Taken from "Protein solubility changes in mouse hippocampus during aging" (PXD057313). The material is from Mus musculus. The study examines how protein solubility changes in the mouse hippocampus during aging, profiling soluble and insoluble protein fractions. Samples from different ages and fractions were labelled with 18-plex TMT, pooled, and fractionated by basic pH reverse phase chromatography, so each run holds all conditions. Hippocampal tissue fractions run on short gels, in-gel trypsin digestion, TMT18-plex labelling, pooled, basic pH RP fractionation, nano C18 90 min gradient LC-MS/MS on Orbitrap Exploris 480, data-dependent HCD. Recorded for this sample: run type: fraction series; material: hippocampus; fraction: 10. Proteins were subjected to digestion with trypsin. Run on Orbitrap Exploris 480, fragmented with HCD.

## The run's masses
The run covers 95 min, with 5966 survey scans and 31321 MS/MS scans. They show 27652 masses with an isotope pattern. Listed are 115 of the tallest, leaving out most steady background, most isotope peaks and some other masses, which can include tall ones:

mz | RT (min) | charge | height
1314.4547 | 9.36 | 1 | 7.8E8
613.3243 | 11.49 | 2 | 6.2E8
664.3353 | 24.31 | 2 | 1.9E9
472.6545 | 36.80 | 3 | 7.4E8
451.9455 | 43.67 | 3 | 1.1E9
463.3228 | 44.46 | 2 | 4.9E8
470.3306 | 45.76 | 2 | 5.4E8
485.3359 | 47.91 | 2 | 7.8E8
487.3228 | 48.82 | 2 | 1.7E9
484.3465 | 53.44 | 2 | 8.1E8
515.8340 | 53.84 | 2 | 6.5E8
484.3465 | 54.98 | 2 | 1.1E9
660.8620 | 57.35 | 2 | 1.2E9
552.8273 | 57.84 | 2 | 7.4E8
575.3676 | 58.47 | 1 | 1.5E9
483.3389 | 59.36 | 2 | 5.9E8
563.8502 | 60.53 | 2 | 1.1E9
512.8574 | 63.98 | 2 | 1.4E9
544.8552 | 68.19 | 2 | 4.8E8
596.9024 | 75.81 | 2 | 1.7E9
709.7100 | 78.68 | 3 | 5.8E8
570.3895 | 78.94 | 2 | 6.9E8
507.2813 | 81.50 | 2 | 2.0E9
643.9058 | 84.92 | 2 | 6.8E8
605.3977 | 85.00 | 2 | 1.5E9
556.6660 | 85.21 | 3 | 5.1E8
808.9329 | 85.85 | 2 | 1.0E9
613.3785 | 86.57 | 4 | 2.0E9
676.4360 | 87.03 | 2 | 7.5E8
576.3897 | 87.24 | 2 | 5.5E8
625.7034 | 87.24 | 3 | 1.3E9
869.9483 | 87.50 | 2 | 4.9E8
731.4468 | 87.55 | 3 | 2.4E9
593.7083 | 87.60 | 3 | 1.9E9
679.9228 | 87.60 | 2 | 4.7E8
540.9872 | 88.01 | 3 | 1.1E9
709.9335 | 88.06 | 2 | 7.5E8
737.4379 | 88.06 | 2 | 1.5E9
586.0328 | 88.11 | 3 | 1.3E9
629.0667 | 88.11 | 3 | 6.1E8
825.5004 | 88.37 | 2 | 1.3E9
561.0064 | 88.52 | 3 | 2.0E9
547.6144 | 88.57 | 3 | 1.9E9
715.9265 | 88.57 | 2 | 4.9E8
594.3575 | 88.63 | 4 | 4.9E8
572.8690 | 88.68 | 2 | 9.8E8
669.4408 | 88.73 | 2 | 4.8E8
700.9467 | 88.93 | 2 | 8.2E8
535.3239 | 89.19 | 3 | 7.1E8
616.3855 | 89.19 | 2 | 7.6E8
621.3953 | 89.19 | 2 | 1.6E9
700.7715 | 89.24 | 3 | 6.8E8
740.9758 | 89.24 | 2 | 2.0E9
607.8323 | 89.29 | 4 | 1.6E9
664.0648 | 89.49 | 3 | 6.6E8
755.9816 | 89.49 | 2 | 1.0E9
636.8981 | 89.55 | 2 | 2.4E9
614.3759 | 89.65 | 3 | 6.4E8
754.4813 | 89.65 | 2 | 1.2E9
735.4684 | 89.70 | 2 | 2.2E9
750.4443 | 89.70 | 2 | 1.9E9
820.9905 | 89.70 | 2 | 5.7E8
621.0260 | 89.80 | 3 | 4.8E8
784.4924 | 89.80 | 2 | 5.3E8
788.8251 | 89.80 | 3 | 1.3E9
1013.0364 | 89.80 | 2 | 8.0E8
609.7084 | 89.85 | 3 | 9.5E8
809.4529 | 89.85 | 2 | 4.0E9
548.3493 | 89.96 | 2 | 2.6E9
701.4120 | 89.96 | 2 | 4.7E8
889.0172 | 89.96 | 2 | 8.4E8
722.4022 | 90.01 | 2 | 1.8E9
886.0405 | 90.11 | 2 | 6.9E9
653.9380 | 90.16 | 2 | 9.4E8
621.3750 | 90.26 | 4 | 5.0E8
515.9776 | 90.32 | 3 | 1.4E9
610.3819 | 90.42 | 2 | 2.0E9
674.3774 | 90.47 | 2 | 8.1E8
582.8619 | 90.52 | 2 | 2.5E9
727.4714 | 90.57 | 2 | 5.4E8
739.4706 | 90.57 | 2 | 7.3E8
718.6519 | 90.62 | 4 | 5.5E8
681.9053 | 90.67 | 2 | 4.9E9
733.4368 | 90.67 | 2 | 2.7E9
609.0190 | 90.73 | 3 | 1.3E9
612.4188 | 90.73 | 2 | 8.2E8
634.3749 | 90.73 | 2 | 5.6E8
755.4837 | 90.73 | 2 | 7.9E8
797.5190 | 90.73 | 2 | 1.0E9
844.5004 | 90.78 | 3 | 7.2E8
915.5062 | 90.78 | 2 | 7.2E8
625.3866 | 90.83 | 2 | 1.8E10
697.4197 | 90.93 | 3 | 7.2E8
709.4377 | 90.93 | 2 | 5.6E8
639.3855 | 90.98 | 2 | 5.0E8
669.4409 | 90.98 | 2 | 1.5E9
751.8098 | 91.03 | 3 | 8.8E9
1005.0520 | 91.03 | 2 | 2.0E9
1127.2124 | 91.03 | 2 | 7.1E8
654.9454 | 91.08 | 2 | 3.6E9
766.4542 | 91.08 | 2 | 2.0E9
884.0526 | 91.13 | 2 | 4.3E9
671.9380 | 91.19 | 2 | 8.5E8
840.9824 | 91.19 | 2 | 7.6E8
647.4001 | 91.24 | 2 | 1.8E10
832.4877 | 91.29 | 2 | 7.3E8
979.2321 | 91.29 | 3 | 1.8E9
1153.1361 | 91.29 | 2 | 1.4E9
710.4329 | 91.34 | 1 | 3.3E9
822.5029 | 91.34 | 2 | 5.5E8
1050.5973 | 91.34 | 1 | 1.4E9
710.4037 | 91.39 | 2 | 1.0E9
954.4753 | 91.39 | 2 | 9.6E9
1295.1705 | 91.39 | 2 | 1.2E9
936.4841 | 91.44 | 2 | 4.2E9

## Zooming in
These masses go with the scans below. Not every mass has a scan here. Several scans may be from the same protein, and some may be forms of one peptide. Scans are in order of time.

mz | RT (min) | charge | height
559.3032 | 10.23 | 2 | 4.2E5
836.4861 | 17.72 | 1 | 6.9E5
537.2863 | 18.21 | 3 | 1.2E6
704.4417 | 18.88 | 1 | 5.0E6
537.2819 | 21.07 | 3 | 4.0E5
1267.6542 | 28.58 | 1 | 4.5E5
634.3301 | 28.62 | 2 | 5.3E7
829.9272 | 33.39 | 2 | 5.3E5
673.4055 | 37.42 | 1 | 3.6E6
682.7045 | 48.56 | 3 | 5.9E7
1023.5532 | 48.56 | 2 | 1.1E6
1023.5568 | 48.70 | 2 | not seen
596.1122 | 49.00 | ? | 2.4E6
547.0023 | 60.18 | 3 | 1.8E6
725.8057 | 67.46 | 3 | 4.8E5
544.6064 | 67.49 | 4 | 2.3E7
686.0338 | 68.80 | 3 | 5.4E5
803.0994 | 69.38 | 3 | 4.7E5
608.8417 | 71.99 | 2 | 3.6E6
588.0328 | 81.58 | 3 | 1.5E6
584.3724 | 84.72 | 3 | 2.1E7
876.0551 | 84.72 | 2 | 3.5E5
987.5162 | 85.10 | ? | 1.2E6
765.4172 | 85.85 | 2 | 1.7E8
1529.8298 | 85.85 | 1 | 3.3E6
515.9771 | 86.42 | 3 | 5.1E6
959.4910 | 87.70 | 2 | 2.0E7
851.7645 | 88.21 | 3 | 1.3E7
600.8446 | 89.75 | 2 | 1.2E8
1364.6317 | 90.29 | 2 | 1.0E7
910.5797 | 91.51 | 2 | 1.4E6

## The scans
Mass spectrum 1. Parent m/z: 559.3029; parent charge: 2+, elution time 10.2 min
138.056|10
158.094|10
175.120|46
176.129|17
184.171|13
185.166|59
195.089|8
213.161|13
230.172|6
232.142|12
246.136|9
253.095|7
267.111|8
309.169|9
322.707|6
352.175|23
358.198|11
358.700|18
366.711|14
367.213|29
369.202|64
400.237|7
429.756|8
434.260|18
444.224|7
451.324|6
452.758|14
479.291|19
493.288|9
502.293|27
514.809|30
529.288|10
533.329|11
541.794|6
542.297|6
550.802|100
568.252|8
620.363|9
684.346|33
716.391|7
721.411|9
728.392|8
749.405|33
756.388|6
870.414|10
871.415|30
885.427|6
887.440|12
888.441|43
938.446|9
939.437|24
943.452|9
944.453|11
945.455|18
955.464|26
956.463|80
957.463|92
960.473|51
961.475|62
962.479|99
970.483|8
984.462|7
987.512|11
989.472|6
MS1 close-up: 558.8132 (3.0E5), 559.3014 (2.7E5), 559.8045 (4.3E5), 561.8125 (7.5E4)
Putative IDs:
  (tmtpro)-EVSEHGR (0.99)
From: Ubiquitin carboxyl-terminal hydrolase 9X (Usp9x, P70398) (or a close relative)
Peak annotations: 158.094 = y1-NH3, 175.120 = y1, 232.142 = y2, 352.175 = y3-NH3, 369.202 = y3, 434.260 = b1, 533.329 = b2, 568.252 = y5-NH3, 620.363 = b3, 684.346 = y6, 721.411 = a4, 749.405 = b4

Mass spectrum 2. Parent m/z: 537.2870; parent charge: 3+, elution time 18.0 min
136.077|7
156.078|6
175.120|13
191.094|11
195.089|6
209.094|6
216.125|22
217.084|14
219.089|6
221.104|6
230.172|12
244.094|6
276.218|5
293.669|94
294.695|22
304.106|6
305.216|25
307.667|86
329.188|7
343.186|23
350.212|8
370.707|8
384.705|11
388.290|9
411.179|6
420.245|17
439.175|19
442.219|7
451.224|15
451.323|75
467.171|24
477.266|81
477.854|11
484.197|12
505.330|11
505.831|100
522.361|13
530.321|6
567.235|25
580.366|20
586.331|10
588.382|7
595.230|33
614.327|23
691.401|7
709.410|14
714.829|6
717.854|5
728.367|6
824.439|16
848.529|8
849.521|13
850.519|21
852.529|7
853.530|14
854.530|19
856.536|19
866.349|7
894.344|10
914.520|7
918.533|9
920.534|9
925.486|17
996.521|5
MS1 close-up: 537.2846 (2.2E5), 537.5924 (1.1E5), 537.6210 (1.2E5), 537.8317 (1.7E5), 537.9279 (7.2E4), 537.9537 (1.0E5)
Putative IDs:
  (tmtpro)-DGHATDEEK(tmtpro) (0.99)
From: Transforming acidic coiled-coil-containing protein 1 (Tacc1, Q6Y685)
Peak annotations: 305.216 = cleaved tag, 307.667 = b3++, 343.186 = b4++, 384.705 = b5-H2O++, 420.245 = b1, 442.219 = b6-H2O++, 451.224 = b6++, 451.323 = y1, 477.266 = b2, 580.366 = y2, 586.331 = a3, 614.327 = b3, 691.401 = y3-H2O, 709.410 = y3, 824.439 = y4, 925.486 = y5, 996.521 = y6

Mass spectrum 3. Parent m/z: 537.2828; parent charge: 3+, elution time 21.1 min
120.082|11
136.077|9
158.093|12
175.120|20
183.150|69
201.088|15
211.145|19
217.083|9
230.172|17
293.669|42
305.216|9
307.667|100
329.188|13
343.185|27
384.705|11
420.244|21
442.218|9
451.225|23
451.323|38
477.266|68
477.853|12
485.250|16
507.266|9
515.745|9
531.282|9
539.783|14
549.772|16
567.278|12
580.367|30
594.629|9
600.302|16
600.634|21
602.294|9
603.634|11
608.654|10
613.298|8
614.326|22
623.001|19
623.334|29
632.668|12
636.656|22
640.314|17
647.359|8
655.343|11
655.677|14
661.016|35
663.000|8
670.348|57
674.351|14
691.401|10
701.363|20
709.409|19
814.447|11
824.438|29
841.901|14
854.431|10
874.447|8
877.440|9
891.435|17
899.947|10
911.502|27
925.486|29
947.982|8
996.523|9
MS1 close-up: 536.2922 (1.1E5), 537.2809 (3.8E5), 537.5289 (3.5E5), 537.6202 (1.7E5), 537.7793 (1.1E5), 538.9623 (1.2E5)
Same precursor as scan 2, but 3 min later. Shared peaks include that scan's b4++, b6++, y1, y2, y3, y4, y5 and y6.
Putative IDs:
  (tmtpro)-DGHATDEEK(tmtpro) (0.90)
From: Transforming acidic coiled-coil-containing protein 1 (Tacc1, Q6Y685)
Peak annotations: 305.216 = cleaved tag, 307.667 = b3++, 343.185 = b4++, 384.705 = b5-H2O++, 420.244 = b1, 442.218 = b6-H2O++, 451.225 = b6++, 451.323 = y1, 477.266 = b2, 515.745 = b7++, 531.282 = p-H2O+++, 580.367 = y2, 614.326 = b3, 691.401 = y3-H2O, 709.409 = y3, 824.438 = y4, 925.486 = y5, 996.523 = y6

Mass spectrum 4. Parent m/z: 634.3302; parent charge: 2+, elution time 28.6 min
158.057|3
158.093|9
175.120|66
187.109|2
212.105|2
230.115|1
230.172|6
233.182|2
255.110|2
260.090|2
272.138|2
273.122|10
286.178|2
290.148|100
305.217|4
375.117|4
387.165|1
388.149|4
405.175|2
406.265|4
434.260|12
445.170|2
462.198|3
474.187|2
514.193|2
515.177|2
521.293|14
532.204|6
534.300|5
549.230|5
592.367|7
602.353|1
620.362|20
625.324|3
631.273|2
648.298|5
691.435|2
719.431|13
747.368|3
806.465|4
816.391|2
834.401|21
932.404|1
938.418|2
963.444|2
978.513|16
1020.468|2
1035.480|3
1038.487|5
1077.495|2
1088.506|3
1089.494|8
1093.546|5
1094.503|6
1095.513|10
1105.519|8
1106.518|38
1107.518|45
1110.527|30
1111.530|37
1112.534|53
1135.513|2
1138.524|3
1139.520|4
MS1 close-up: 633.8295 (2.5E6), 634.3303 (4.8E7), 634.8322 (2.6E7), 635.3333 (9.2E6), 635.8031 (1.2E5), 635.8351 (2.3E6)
Putative IDs:
  (tmtpro)-ESVVSGDDR (0.99)
From: Microtubule-associated protein 1B (Map1b, P14873)
Peak annotations: 158.093 = y1-NH3, 175.120 = y1, 187.109 = internal-SV, 260.090 = internal-SGD, 272.138 = y2-H2O, 273.122 = y2-NH3, 286.178 = internal-SVV, 290.148 = y2, 305.217 = cleaved tag, 375.117 = internal-SGDD, 387.165 = y3-H2O, 388.149 = y3-NH3, 405.175 = y3, 406.265 = a1, 434.260 = b1, 445.170 = y4-NH3, 462.198 = y4, 521.293 = b2, 532.204 = y5-NH3, 549.230 = y5, 592.367 = a3, 602.353 = b3-H2O, 620.362 = b3, 625.324 = p-H2O++, 631.273 = y6-NH3, 648.298 = y6, 691.435 = a4, 719.431 = b4, 747.368 = y7, 806.465 = b5, 816.391 = y8-H2O, 834.401 = y8, 978.513 = b7, 1093.546 = b8

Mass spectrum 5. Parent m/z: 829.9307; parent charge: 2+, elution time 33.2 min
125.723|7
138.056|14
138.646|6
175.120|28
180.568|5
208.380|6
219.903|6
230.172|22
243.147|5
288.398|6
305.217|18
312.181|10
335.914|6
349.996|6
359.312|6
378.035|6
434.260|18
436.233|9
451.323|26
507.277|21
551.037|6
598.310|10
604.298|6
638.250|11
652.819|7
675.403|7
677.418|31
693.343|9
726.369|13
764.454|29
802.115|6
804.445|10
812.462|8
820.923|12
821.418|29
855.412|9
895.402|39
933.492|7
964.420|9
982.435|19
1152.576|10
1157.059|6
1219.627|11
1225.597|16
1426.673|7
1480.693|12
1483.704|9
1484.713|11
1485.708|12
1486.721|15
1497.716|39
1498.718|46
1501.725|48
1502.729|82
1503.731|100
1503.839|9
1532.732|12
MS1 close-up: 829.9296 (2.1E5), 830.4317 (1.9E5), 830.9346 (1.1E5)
Putative IDs:
  (tmtpro)-EQLEEQASQHR (0.99)
From: CAP-Gly domain-containing linker protein 2 (Clip2, Q9Z0H8)
Peak annotations: 175.120 = y1, 305.217 = cleaved tag, 312.181 = y2, 434.260 = b1, 598.310 = y5, 604.298 = y10-H2O++, 675.403 = b3, 726.369 = y6, 804.445 = b4, 820.923 = p-H2O++, 821.418 = p-NH3++, 855.412 = y7, 933.492 = b5, 1219.627 = b8, 1225.597 = y10

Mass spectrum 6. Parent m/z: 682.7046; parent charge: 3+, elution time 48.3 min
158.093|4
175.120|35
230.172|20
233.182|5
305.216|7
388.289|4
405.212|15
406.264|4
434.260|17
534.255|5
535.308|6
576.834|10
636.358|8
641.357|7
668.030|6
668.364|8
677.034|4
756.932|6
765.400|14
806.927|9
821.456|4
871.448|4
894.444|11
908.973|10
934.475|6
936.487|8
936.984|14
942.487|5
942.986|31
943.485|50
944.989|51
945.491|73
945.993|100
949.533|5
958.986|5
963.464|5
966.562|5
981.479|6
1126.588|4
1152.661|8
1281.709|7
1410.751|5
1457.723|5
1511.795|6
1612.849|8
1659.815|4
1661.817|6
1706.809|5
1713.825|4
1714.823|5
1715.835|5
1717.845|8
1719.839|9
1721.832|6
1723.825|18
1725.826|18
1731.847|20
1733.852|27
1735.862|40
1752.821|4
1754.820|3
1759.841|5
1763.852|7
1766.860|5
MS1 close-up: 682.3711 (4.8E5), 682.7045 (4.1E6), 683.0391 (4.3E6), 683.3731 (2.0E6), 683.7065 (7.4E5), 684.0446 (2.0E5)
Putative IDs:
  (tmtpro)-ETTEESVK(tmtpro)ETER (0.99)
From: Guanine deaminase (Gda, Q9R111)
Peak annotations: 158.093 = y1-NH3, 175.120 = y1, 305.216 = cleaved tag, 405.212 = y3, 406.264 = a1, 434.260 = b1, 534.255 = y4, 535.308 = b2, 576.834 = y7++, 636.358 = b3, 641.357 = y8++, 677.034 = p-NH3+++, 756.932 = b8++, 765.400 = b4, 806.927 = y11++, 821.456 = b9++, 894.444 = b5, 949.533 = y5-NH3, 963.464 = b6-H2O, 966.562 = y5, 981.479 = b6, 1152.661 = y7, 1281.709 = y8, 1410.751 = y9, 1511.795 = y10, 1612.849 = y11

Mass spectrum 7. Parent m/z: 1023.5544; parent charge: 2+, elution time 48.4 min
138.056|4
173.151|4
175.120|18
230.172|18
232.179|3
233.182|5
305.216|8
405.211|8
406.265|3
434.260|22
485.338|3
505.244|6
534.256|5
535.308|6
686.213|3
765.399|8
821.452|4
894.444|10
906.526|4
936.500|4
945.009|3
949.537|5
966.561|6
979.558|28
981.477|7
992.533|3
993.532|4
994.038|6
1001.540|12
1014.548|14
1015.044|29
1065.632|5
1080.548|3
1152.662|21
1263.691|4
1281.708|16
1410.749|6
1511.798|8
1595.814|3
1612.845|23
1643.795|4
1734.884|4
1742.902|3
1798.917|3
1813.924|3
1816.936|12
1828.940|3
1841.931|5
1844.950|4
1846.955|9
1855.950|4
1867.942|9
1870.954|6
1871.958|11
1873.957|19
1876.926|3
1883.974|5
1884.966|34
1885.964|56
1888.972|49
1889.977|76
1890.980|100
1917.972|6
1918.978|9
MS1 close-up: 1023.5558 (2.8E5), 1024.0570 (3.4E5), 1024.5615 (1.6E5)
Same neutral mass as scan 6, in a different charge state and at about the same time. Recurring here: that scan's y3, y4, y5, y7, y8, y9, y10 and y11.
Putative IDs:
  (tmtpro)-ETTEESVK(tmtpro)ETER (0.99)
From: Guanine deaminase (Gda, Q9R111)
Peak annotations: 175.120 = y1, 305.216 = cleaved tag, 405.211 = y3, 406.265 = a1, 434.260 = b1, 534.256 = y4, 535.308 = b2, 765.399 = b4, 821.452 = b9++, 894.444 = b5, 936.500 = b11++, 949.537 = y5-NH3, 966.561 = y5, 981.477 = b6, 1014.548 = p-H2O++, 1015.044 = p-NH3++, 1065.632 = y6, 1080.548 = b7, 1152.662 = y7, 1263.691 = y8-H2O, 1281.708 = y8, 1410.749 = y9, 1511.798 = y10, 1595.814 = y11-NH3, 1612.845 = y11

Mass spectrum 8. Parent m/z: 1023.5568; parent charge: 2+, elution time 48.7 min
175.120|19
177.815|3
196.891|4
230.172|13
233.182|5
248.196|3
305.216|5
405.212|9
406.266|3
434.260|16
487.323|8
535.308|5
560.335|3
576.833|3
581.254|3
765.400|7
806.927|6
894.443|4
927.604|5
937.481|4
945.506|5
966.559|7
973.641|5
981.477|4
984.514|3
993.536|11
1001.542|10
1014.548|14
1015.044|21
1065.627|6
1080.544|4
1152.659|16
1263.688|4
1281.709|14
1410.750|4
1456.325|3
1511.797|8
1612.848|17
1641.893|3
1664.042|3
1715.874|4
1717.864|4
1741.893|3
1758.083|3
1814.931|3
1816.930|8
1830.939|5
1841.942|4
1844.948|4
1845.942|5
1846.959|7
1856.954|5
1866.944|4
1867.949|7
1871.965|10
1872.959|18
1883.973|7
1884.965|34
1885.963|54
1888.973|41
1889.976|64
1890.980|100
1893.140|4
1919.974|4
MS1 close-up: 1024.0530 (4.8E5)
Same precursor as scan 7 and at about the same time. Recurring here: that scan's y3, y5, y6, y7, y8, y9, y10 and y11.
Putative IDs:
  (tmtpro)-ETTEESVK(tmtpro)ETER (0.99)
From: Guanine deaminase (Gda, Q9R111)
Peak annotations: 175.120 = y1, 305.216 = cleaved tag, 405.212 = y3, 406.266 = a1, 434.260 = b1, 535.308 = b2, 576.833 = y7++, 765.400 = b4, 806.927 = y11++, 894.443 = b5, 966.559 = y5, 981.477 = b6, 1014.548 = p-H2O++, 1015.044 = p-NH3++, 1065.627 = y6, 1080.544 = b7, 1152.659 = y7, 1263.688 = y8-H2O, 1281.709 = y8, 1410.750 = y9, 1511.797 = y10, 1612.848 = y11, 1641.893 = b9

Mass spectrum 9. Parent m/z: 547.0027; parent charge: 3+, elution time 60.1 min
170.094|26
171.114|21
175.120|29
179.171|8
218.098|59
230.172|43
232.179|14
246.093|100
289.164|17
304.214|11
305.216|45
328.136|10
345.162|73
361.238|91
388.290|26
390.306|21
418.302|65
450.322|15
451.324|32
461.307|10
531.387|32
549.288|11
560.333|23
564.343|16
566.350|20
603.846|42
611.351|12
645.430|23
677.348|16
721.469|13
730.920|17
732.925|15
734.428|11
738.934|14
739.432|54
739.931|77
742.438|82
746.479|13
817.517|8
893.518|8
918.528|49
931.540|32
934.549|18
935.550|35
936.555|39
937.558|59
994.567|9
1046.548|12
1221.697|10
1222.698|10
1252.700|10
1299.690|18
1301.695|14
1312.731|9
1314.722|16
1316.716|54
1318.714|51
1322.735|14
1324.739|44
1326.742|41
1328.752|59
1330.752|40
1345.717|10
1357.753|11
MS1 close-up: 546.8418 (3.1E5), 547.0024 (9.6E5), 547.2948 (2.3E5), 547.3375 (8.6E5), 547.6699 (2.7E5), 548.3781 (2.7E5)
Putative IDs:
  (tmtpro)-LLNTGDNRK(tmtpro) (0.99)
From: Small ribosomal subunit protein mS39 (Ptcd3, Q14C51)
Peak annotations: 304.214 = y2++, 305.216 = cleaved tag, 361.238 = y3++, 390.306 = a1, 418.302 = b1, 451.324 = y1, 531.387 = b2, 611.351 = y8++, 645.430 = b3, 721.469 = y3, 746.479 = b4, 893.518 = y5, 918.528 = b6, 994.567 = y6, 1221.697 = y8, 1222.698 = y8 isotope

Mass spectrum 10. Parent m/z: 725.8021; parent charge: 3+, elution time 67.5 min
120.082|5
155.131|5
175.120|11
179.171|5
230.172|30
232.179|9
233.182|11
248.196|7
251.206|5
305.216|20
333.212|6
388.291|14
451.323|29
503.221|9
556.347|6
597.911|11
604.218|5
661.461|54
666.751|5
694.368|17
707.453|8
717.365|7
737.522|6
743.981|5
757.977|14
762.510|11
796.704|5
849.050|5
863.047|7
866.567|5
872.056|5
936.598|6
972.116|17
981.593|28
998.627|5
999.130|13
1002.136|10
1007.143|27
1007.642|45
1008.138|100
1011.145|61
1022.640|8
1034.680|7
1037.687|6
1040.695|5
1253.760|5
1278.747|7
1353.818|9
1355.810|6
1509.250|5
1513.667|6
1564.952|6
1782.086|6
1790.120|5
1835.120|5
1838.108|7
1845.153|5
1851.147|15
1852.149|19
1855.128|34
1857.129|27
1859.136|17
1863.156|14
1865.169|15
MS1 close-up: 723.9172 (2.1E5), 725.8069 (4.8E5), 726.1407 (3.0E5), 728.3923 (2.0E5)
Putative IDs:
  (tmtpro)-K(tmtpro)EDK(tmtpro)TPLK(tmtpro) (0.98)
From: Microtubule-associated protein 1B (Map1b, P14873)
Peak annotations: 305.216 = cleaved tag, 451.323 = y1, 597.911 = y5++, 661.461 = y3, 707.453 = b4++, 737.522 = b1, 757.977 = b5++, 762.510 = y4, 863.047 = b7++, 866.567 = b2, 981.593 = b3

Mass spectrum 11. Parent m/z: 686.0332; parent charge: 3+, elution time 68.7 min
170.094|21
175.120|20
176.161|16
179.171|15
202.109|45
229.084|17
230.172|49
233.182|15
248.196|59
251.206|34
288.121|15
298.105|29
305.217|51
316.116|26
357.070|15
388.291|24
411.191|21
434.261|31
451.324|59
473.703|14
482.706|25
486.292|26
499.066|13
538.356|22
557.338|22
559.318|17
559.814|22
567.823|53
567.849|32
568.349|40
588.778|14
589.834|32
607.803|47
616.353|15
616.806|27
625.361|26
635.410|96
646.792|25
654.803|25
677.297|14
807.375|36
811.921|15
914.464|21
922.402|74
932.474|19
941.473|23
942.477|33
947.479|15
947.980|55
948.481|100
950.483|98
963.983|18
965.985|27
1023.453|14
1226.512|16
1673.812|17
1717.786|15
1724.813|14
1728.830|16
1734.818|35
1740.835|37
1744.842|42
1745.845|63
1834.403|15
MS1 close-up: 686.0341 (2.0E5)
Putative IDs:
  (tmtpro)-EEEDDTERLPSK(tmtpro) (0.99)
From: Protein canopy homolog 4 (Cnpy4, Q8BQ47)
Peak annotations: 305.217 = cleaved tag, 434.261 = b1, 451.324 = y1, 538.356 = y2, 567.849 = y7++, 568.349 = y7++ isotope, 616.353 = y8-H2O++, 625.361 = y8++, 635.410 = y3, 654.803 = b8++, 807.375 = b4, 811.921 = y11++, 922.402 = b5, 1023.453 = b6

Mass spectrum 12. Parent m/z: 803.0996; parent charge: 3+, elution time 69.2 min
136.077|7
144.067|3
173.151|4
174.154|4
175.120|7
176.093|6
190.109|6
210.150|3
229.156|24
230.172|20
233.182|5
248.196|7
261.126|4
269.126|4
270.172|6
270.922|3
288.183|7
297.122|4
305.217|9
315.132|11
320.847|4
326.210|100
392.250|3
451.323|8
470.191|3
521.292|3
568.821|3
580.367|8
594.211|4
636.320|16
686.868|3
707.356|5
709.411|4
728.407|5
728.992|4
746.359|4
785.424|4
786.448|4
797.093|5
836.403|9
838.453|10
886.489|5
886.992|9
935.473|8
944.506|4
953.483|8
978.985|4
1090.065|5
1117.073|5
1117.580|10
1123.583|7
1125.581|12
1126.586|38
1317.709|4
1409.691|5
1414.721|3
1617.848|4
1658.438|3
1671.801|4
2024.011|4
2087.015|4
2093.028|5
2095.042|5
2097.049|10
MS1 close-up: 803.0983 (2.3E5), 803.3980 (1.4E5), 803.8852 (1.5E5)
Putative IDs:
  (tmtpro)-SEDAEVSK(tmtpro)DEEEK(tmtpro) (0.99)
From: High mobility group nucleosome-binding domain-containing protein 5 (Hmgn5, Q9JL35)
Peak annotations: 305.217 = cleaved tag, 392.250 = b1, 451.323 = y1, 521.292 = b2, 580.367 = y2, 636.320 = b3, 707.356 = b4, 709.411 = y3, 728.407 = y7-NH3++, 785.424 = b9++, 786.448 = y8++, 797.093 = p-H2O+++, 836.403 = b5, 838.453 = y4, 886.489 = y10++, 886.992 = y10++ isotope, 935.473 = b6, 953.483 = y5, 978.985 = b12++

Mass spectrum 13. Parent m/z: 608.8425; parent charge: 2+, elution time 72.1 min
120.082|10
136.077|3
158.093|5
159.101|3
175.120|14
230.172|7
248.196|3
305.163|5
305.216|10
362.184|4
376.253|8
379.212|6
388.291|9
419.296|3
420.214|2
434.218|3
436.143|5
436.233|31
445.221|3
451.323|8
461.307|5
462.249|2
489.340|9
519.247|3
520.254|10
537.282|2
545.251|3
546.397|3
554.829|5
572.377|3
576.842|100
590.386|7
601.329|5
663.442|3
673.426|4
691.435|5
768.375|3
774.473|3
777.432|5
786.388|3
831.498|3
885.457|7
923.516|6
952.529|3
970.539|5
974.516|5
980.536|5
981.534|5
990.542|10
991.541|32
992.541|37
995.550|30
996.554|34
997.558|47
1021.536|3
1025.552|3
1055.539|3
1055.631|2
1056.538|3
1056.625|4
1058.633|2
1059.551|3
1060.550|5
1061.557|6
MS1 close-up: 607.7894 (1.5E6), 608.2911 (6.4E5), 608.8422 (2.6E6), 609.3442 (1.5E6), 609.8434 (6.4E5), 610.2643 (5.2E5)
Putative IDs:
  (tmtpro)-ALTTM(ox)GFR (0.90)
From: Sorcin (Sri, Q6P069)
Peak annotations: 120.082 = F immonium, 158.093 = y1-NH3, 175.120 = y1, 305.163 = y2-NH3, 305.216 = cleaved tag, 362.184 = y3-NH3, 376.253 = b1, 379.212 = y3, 462.249 = y4-CH4SO, 489.340 = b2, 572.377 = b3-H2O, 576.842 = p-CH4SO++, 590.386 = b3, 663.442 = a4, 673.426 = b4-H2O, 691.435 = b4, 774.473 = b5-CH4SO, 777.432 = y7-CH4SO, 831.498 = b6-CH4SO

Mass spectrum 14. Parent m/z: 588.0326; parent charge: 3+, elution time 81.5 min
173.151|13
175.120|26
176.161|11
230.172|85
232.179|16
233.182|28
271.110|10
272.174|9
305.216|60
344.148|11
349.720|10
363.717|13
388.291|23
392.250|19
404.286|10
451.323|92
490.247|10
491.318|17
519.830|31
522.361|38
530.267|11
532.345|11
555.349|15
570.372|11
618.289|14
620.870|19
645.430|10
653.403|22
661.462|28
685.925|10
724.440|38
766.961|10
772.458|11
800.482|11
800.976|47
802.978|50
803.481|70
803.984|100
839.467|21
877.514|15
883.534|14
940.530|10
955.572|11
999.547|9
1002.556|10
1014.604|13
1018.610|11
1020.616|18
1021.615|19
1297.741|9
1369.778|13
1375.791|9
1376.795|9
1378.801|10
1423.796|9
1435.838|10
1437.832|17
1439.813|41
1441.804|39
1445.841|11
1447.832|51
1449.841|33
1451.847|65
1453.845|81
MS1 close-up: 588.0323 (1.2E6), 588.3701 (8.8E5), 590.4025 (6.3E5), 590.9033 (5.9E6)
Putative IDs:
  (tmtpro)-SVK(tmtpro)DAMAK(tmtpro) (0.99)
From: Reticulon-4 (Rtn4, Q99P72)
Peak annotations: 305.216 = cleaved tag, 392.250 = b1, 451.323 = y1, 491.318 = b2, 519.830 = b4++, 522.361 = y2, 555.349 = b5++, 620.870 = b6++, 653.403 = y3, 685.925 = y7++, 724.440 = y4, 839.467 = y5

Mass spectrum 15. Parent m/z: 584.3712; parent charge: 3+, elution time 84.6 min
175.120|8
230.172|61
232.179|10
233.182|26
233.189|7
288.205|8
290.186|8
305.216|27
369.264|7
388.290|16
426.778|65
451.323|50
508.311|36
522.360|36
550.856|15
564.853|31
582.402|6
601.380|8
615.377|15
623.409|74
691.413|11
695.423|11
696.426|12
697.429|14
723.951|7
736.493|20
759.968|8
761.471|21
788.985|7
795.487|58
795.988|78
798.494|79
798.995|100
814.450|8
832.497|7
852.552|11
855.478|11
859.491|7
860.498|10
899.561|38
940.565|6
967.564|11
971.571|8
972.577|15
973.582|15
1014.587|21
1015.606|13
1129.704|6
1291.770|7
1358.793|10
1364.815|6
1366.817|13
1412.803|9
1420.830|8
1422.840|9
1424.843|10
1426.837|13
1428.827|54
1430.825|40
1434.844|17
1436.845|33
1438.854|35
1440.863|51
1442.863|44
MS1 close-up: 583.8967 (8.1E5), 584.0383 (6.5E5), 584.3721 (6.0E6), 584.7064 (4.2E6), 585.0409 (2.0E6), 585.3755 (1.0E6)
Putative IDs:
  (tmtpro)-K(tmtpro)DYITAK(tmtpro) (0.98)
From: Arf-GAP with SH3 domain, ANK repeat and PH domain-containing protein 2 (Asap2, Q7SIG6)
Peak annotations: 305.216 = cleaved tag, 369.264 = b1++, 426.778 = b2++, 451.323 = y1, 508.311 = b3++, 522.360 = y2, 564.853 = b4++, 615.377 = b5++, 623.409 = y3, 736.493 = y4, 852.552 = b2, 899.561 = y5, 1014.587 = y6, 1015.606 = b3

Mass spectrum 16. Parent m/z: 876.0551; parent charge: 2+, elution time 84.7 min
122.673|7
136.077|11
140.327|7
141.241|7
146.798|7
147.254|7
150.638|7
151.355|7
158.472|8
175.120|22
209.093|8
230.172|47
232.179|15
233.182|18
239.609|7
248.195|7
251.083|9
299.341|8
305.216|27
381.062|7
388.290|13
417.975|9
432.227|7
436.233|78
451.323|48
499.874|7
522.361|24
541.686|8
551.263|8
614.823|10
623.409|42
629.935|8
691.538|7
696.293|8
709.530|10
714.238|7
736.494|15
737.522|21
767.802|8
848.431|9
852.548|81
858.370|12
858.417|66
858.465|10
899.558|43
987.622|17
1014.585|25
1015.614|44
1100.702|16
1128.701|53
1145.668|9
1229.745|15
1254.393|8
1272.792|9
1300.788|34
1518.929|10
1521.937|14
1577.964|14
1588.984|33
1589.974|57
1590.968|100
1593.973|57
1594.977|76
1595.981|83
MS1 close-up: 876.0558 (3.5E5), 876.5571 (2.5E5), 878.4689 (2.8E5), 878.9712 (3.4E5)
Same neutral mass as scan 15, at another charge and at about the same time. Shared peaks include that scan's b2, b3, y1, y2, y3, y4, y5 and y6.
Putative IDs:
  (tmtpro)-K(tmtpro)DYITAK(tmtpro) (0.99)
From: Arf-GAP with SH3 domain, ANK repeat and PH domain-containing protein 2 (Asap2, Q7SIG6)
Peak annotations: 136.077 = Y immonium, 305.216 = cleaved tag, 451.323 = y1, 522.361 = y2, 623.409 = y3, 709.530 = a1, 736.494 = y4, 737.522 = b1, 852.548 = b2, 899.558 = y5, 987.622 = a3, 1014.585 = y6, 1015.614 = b3, 1100.702 = a4, 1128.701 = b4, 1229.745 = b5, 1272.792 = a6, 1300.788 = b6

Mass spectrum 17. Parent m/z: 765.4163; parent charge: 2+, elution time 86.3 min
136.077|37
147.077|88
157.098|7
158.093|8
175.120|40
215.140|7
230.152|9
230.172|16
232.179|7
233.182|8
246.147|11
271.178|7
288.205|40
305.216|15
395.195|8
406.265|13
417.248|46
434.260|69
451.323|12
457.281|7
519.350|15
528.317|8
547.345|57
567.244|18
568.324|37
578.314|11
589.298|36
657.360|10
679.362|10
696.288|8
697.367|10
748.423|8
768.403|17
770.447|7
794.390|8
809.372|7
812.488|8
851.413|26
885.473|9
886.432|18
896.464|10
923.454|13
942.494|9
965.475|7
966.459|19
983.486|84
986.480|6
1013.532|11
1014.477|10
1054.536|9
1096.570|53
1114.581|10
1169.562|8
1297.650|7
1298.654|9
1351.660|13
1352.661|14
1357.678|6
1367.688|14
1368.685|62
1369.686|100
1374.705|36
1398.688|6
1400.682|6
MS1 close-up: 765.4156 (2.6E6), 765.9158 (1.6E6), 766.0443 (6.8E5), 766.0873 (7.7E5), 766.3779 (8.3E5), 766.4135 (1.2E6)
Putative IDs:
  (tmtpro)-ELPPAEGDELR (0.99)
From: GRB10-interacting GYF protein 1 (Gigyf1, Q99MR1)
Peak annotations: 158.093 = y1-NH3, 175.120 = y1, 271.178 = y2-NH3, 288.205 = y2, 305.216 = cleaved tag, 395.195 = y7++, 406.265 = a1, 417.248 = y3, 434.260 = b1, 519.350 = a2, 547.345 = b2, 567.244 = internal-PPAEGD, 589.298 = y5, 812.488 = b5, 886.432 = y8, 965.475 = y9-H2O, 966.459 = y9-NH3, 983.486 = y9, 1096.570 = y10

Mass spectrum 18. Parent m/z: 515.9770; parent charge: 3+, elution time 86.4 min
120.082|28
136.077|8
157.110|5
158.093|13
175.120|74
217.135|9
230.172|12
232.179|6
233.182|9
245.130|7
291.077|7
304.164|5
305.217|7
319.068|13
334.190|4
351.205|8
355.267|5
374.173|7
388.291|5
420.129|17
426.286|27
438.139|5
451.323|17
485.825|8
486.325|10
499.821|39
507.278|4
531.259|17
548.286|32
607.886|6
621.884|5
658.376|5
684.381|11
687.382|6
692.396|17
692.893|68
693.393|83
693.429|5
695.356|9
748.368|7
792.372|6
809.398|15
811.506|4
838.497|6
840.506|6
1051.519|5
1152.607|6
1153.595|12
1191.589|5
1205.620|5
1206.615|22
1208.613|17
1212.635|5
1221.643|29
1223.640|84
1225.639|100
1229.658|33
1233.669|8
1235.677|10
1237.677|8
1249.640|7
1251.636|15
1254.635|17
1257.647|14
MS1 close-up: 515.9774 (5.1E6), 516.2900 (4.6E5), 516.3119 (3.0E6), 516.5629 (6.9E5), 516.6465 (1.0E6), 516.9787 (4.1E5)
Putative IDs:
  (tmtpro)-K(tmtpro)NFPFER (0.98)
From: U5 small nuclear ribonucleoprotein 200 kDa helicase (Snrnp200, Q6P4T2)
Peak annotations: 120.082 = F immonium, 157.110 = y1-H2O, 158.093 = y1-NH3, 175.120 = y1, 304.164 = y2, 305.217 = cleaved tag, 374.173 = internal-PFE, 426.286 = b2++, 499.821 = b3++, 531.259 = y4-NH3, 548.286 = y4, 621.884 = b5++, 695.356 = y5, 792.372 = y6-NH3, 809.398 = y6

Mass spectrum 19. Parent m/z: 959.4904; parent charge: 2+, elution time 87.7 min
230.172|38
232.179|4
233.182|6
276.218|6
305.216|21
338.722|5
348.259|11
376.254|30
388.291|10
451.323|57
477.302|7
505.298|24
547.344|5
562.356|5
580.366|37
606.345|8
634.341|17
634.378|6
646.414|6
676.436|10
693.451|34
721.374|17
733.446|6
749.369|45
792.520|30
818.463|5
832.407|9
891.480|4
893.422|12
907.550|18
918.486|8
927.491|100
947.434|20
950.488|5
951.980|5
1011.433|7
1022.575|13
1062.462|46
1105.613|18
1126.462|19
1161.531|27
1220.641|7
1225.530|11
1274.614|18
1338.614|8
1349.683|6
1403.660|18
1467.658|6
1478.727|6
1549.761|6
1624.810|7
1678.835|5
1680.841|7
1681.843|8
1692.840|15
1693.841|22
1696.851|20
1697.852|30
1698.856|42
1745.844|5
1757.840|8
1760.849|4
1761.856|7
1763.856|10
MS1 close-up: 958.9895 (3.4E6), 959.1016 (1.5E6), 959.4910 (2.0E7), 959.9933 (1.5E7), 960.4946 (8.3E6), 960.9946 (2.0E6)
Putative IDs:
  (tmtpro)-AEEDM(ox)DDVLEK(tmtpro) (0.99)
From: Microtubule-associated protein 1B (Map1b, P14873)
Peak annotations: 305.216 = cleaved tag, 348.259 = a1, 376.254 = b1, 451.323 = y1, 477.302 = a2, 505.298 = b2, 562.356 = y2-H2O, 580.366 = y2, 606.345 = a3, 634.341 = b3, 693.451 = y3, 721.374 = a4, 749.369 = b4, 792.520 = y4, 832.407 = b5-CH4SO, 907.550 = y5, 927.491 = p-CH4SO++, 947.434 = b6-CH4SO, 950.488 = p-H2O++, 1011.433 = b6, 1022.575 = y6, 1062.462 = b7-CH4SO, 1105.613 = y7-CH4SO, 1126.462 = b7, 1161.531 = b8-CH4SO, 1220.641 = y8-CH4SO, 1225.530 = b8, 1274.614 = b9-CH4SO, 1338.614 = b9, 1349.683 = y9-CH4SO, 1403.660 = b10-CH4SO, 1467.658 = b10, 1478.727 = y10-CH4SO

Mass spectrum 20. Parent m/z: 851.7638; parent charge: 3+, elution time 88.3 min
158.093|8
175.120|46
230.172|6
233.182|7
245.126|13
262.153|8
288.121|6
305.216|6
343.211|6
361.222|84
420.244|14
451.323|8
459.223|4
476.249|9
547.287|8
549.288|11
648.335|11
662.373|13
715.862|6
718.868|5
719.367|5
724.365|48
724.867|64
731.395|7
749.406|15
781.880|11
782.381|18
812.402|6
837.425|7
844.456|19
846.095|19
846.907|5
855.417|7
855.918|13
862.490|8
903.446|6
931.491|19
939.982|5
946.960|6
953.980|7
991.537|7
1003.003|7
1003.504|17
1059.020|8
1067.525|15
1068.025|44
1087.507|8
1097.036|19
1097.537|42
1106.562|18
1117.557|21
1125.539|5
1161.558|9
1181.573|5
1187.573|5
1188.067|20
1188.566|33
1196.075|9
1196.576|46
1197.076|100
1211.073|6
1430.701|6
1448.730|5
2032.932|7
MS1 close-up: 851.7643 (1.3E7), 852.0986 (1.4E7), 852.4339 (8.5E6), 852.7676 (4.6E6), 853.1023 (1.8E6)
Putative IDs:
  (tmtpro)-DELSLEDSSRGESPVTADVSR (0.99)
From: Stromal interaction molecule 2 (Stim2, P83093)
Peak annotations: 158.093 = y1-NH3, 175.120 = y1, 245.126 = y2-NH3, 262.153 = y2, 288.121 = internal-TAD, 305.216 = cleaved tag, 343.211 = y3-H2O, 361.222 = y3, 420.244 = b1, 459.223 = y4-NH3, 476.249 = y4, 547.287 = y5, 549.288 = b2, 648.335 = y6, 662.373 = b3, 718.868 = b10++, 719.367 = b10++ isotope, 724.365 = y14++, 724.867 = y14++ isotope, 731.395 = b4-H2O, 749.406 = b4, 781.880 = y15++, 782.381 = y15++ isotope, 844.456 = y8, 846.095 = p-NH3+++, 846.907 = b13-NH3++, 855.417 = b13++, 855.918 = b13++ isotope, 862.490 = b5, 931.491 = y9, 991.537 = b6, 1003.003 = y19++, 1003.504 = y19++ isotope, 1059.020 = y20-NH3++, 1067.525 = y20++, 1097.036 = b18++, 1097.537 = b18++ isotope, 1106.562 = b7, 1117.557 = y11, 1181.573 = b20-NH3++, 1430.701 = y14-NH3

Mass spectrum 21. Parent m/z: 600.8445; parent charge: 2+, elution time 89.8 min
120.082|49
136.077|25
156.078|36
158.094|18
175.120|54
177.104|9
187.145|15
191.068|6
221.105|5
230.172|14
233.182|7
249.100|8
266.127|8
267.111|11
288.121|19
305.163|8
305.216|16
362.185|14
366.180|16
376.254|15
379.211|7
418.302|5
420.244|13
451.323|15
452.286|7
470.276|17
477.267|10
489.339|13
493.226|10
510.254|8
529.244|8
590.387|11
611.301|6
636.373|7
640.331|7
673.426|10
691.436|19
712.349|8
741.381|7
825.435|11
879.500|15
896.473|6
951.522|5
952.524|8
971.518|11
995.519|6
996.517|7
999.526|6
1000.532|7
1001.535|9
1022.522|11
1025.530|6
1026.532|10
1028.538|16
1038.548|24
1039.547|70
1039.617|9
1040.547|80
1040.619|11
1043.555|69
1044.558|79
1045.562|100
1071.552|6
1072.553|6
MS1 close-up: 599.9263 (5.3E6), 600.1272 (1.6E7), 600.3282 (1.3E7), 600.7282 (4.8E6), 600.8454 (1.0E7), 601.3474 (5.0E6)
Relative to scan 13, this peptide measures about 16.00 Da lighter. Recurring here: scan 13's b1, b2, b3, b4, y1 and y3.
Putative IDs:
  (tmtpro)-ALTTMGFR (0.99)
From: Sorcin (Sri, Q6P069)
Peak annotations: 120.082 = F immonium, 158.094 = y1-NH3, 175.120 = y1, 305.163 = y2-NH3, 305.216 = cleaved tag, 362.185 = y3-NH3, 376.254 = b1, 379.211 = y3, 489.339 = b2, 493.226 = y4-NH3, 510.254 = y4, 590.387 = b3, 611.301 = y5, 673.426 = b4-H2O, 691.436 = b4, 712.349 = y6, 825.435 = y7, 879.500 = b6

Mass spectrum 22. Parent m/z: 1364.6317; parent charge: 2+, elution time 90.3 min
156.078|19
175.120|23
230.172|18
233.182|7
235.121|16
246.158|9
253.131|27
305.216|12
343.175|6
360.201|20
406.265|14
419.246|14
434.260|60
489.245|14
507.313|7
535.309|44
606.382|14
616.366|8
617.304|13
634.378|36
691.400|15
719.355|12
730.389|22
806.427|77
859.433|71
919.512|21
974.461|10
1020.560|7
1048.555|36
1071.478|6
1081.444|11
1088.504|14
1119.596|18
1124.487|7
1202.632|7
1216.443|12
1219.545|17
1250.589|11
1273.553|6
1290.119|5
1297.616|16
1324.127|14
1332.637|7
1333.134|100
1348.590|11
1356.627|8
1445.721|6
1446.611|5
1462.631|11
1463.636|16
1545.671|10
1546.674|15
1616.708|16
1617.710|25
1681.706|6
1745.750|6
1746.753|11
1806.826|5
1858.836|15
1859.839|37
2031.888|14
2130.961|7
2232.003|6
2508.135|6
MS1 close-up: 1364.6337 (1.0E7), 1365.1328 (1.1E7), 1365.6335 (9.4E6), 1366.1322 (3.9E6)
Putative IDs:
  (tmtpro)-ETVGDLEAM(ox)NEMNDELQENAR (0.99)
From: Dynactin subunit 1 (Dctn1, O08788)
Peak annotations: 175.120 = y1, 246.158 = y2, 305.216 = cleaved tag, 343.175 = y3-NH3, 360.201 = y3, 406.265 = a1, 434.260 = b1, 489.245 = y4, 507.313 = a2, 535.309 = b2, 606.382 = a3, 616.366 = b3-H2O, 617.304 = y5, 634.378 = b3, 691.400 = b4, 730.389 = y6, 806.427 = b5, 859.433 = y7, 919.512 = b6, 974.461 = y8, 1020.560 = a7, 1048.555 = b7, 1071.478 = y9-NH3, 1088.504 = y9, 1119.596 = b8, 1202.632 = b9-CH4SO, 1219.545 = y10, 1332.637 = p-CH4SO++, 1348.590 = y11, 1445.721 = b11-CH4SO, 1462.631 = y12, 1463.636 = y12 isotope, 1545.671 = y13-CH4SO, 1546.674 = y13-CH4SO isotope, 1616.708 = y14-CH4SO, 1617.710 = y14-CH4SO isotope, 1745.750 = y15-CH4SO, 1746.753 = y15-CH4SO isotope, 1858.836 = y16-CH4SO

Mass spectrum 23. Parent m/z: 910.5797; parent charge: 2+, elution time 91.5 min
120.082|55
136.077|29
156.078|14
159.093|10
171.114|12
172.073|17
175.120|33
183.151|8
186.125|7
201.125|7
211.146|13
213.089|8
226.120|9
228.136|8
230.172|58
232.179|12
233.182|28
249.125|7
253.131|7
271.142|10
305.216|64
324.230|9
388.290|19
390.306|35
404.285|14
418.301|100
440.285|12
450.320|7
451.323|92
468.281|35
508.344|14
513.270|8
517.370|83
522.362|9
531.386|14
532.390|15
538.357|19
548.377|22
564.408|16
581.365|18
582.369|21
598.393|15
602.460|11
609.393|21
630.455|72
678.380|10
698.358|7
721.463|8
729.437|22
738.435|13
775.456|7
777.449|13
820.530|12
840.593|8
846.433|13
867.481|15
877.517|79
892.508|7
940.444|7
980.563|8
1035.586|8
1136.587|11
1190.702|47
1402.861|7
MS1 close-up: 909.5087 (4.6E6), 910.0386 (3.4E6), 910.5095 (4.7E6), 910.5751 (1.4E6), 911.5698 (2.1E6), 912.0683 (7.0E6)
Putative IDs:
  (tmtpro)-IVIPLIEEASK(tmtpro) (0.99)
From: Dual specificity calcium/calmodulin-dependent 3',5'-cyclic nucleotide phosphodiesterase 1A (Pde1a, Q61481)
Peak annotations: 305.216 = cleaved tag, 324.230 = internal-IPL, 390.306 = a1, 418.301 = b1, 451.323 = y1, 517.370 = b2, 538.357 = y2, 602.460 = a3, 609.393 = y3, 630.455 = b3, 738.435 = y4, 840.593 = b5, 867.481 = y5, 980.563 = y6, 1190.702 = y8, 1402.861 = y10

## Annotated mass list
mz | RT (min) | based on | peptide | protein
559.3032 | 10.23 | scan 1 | (tmtpro)-EVSEHGR | Usp9x (or a close relative)
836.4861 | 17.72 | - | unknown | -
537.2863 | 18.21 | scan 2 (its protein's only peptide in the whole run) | (tmtpro)-DGHATDEEK(tmtpro) | Tacc1 (rests on one peptide)
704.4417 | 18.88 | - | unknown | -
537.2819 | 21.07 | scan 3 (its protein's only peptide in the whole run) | (tmtpro)-DGHATDEEK(tmtpro) | Tacc1 (rests on one peptide)
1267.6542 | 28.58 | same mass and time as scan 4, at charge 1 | (tmtpro)-ESVVSGDDR | Map1b
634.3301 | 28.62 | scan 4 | (tmtpro)-ESVVSGDDR | Map1b
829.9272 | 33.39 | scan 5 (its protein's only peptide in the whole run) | (tmtpro)-EQLEEQASQHR | Clip2 (rests on one peptide)
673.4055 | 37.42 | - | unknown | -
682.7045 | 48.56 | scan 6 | (tmtpro)-ETTEESVK(tmtpro)ETER | Gda
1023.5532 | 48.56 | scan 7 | (tmtpro)-ETTEESVK(tmtpro)ETER | Gda
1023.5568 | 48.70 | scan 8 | (tmtpro)-ETTEESVK(tmtpro)ETER | Gda
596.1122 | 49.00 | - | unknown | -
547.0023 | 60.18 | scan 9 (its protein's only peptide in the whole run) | (tmtpro)-LLNTGDNRK(tmtpro) | Ptcd3 (rests on one peptide)
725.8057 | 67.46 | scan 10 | (tmtpro)-K(tmtpro)EDK(tmtpro)TPLK(tmtpro) | Map1b
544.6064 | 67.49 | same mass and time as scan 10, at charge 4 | (tmtpro)-K(tmtpro)EDK(tmtpro)TPLK(tmtpro) | Map1b
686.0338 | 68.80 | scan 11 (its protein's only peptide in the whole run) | (tmtpro)-EEEDDTERLPSK(tmtpro) | Cnpy4 (rests on one peptide)
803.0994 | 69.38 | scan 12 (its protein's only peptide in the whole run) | (tmtpro)-SEDAEVSK(tmtpro)DEEEK(tmtpro) | Hmgn5 (rests on one peptide)
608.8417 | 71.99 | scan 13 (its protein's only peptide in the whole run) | (tmtpro)-ALTTM(ox)GFR | Sri (rests on one peptide)
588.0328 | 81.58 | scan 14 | (tmtpro)-SVK(tmtpro)DAMAK(tmtpro) | Rtn4
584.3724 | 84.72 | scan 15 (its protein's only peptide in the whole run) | (tmtpro)-K(tmtpro)DYITAK(tmtpro) | Asap2 (rests on one peptide)
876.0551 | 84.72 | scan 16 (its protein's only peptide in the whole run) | (tmtpro)-K(tmtpro)DYITAK(tmtpro) | Asap2 (rests on one peptide)
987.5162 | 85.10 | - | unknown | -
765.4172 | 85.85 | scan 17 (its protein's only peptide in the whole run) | (tmtpro)-ELPPAEGDELR | Gigyf1 (rests on one peptide)
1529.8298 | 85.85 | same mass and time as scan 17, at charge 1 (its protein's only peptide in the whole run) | (tmtpro)-ELPPAEGDELR | Gigyf1 (rests on one peptide)
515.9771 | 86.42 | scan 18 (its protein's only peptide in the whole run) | (tmtpro)-K(tmtpro)NFPFER | Snrnp200 (rests on one peptide)
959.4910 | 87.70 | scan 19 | (tmtpro)-AEEDM(ox)DDVLEK(tmtpro) | Map1b
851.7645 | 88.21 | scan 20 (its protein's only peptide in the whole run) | (tmtpro)-DELSLEDSSRGESPVTADVSR | Stim2 (rests on one peptide)
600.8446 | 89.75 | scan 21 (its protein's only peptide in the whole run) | (tmtpro)-ALTTMGFR | Sri (rests on one peptide)
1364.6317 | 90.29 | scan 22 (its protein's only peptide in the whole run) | (tmtpro)-ETVGDLEAM(ox)NEMNDELQENAR | Dctn1 (rests on one peptide)
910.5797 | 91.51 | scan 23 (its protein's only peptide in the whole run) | (tmtpro)-IVIPLIEEASK(tmtpro) | Pde1a (rests on one peptide)

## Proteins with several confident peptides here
- Scans 4, 10 and 19: 3 peptides of Microtubule-associated protein 1B (Map1b, P14873). These scans cover residues 661-668 and 988-1007 of its 2464 residues.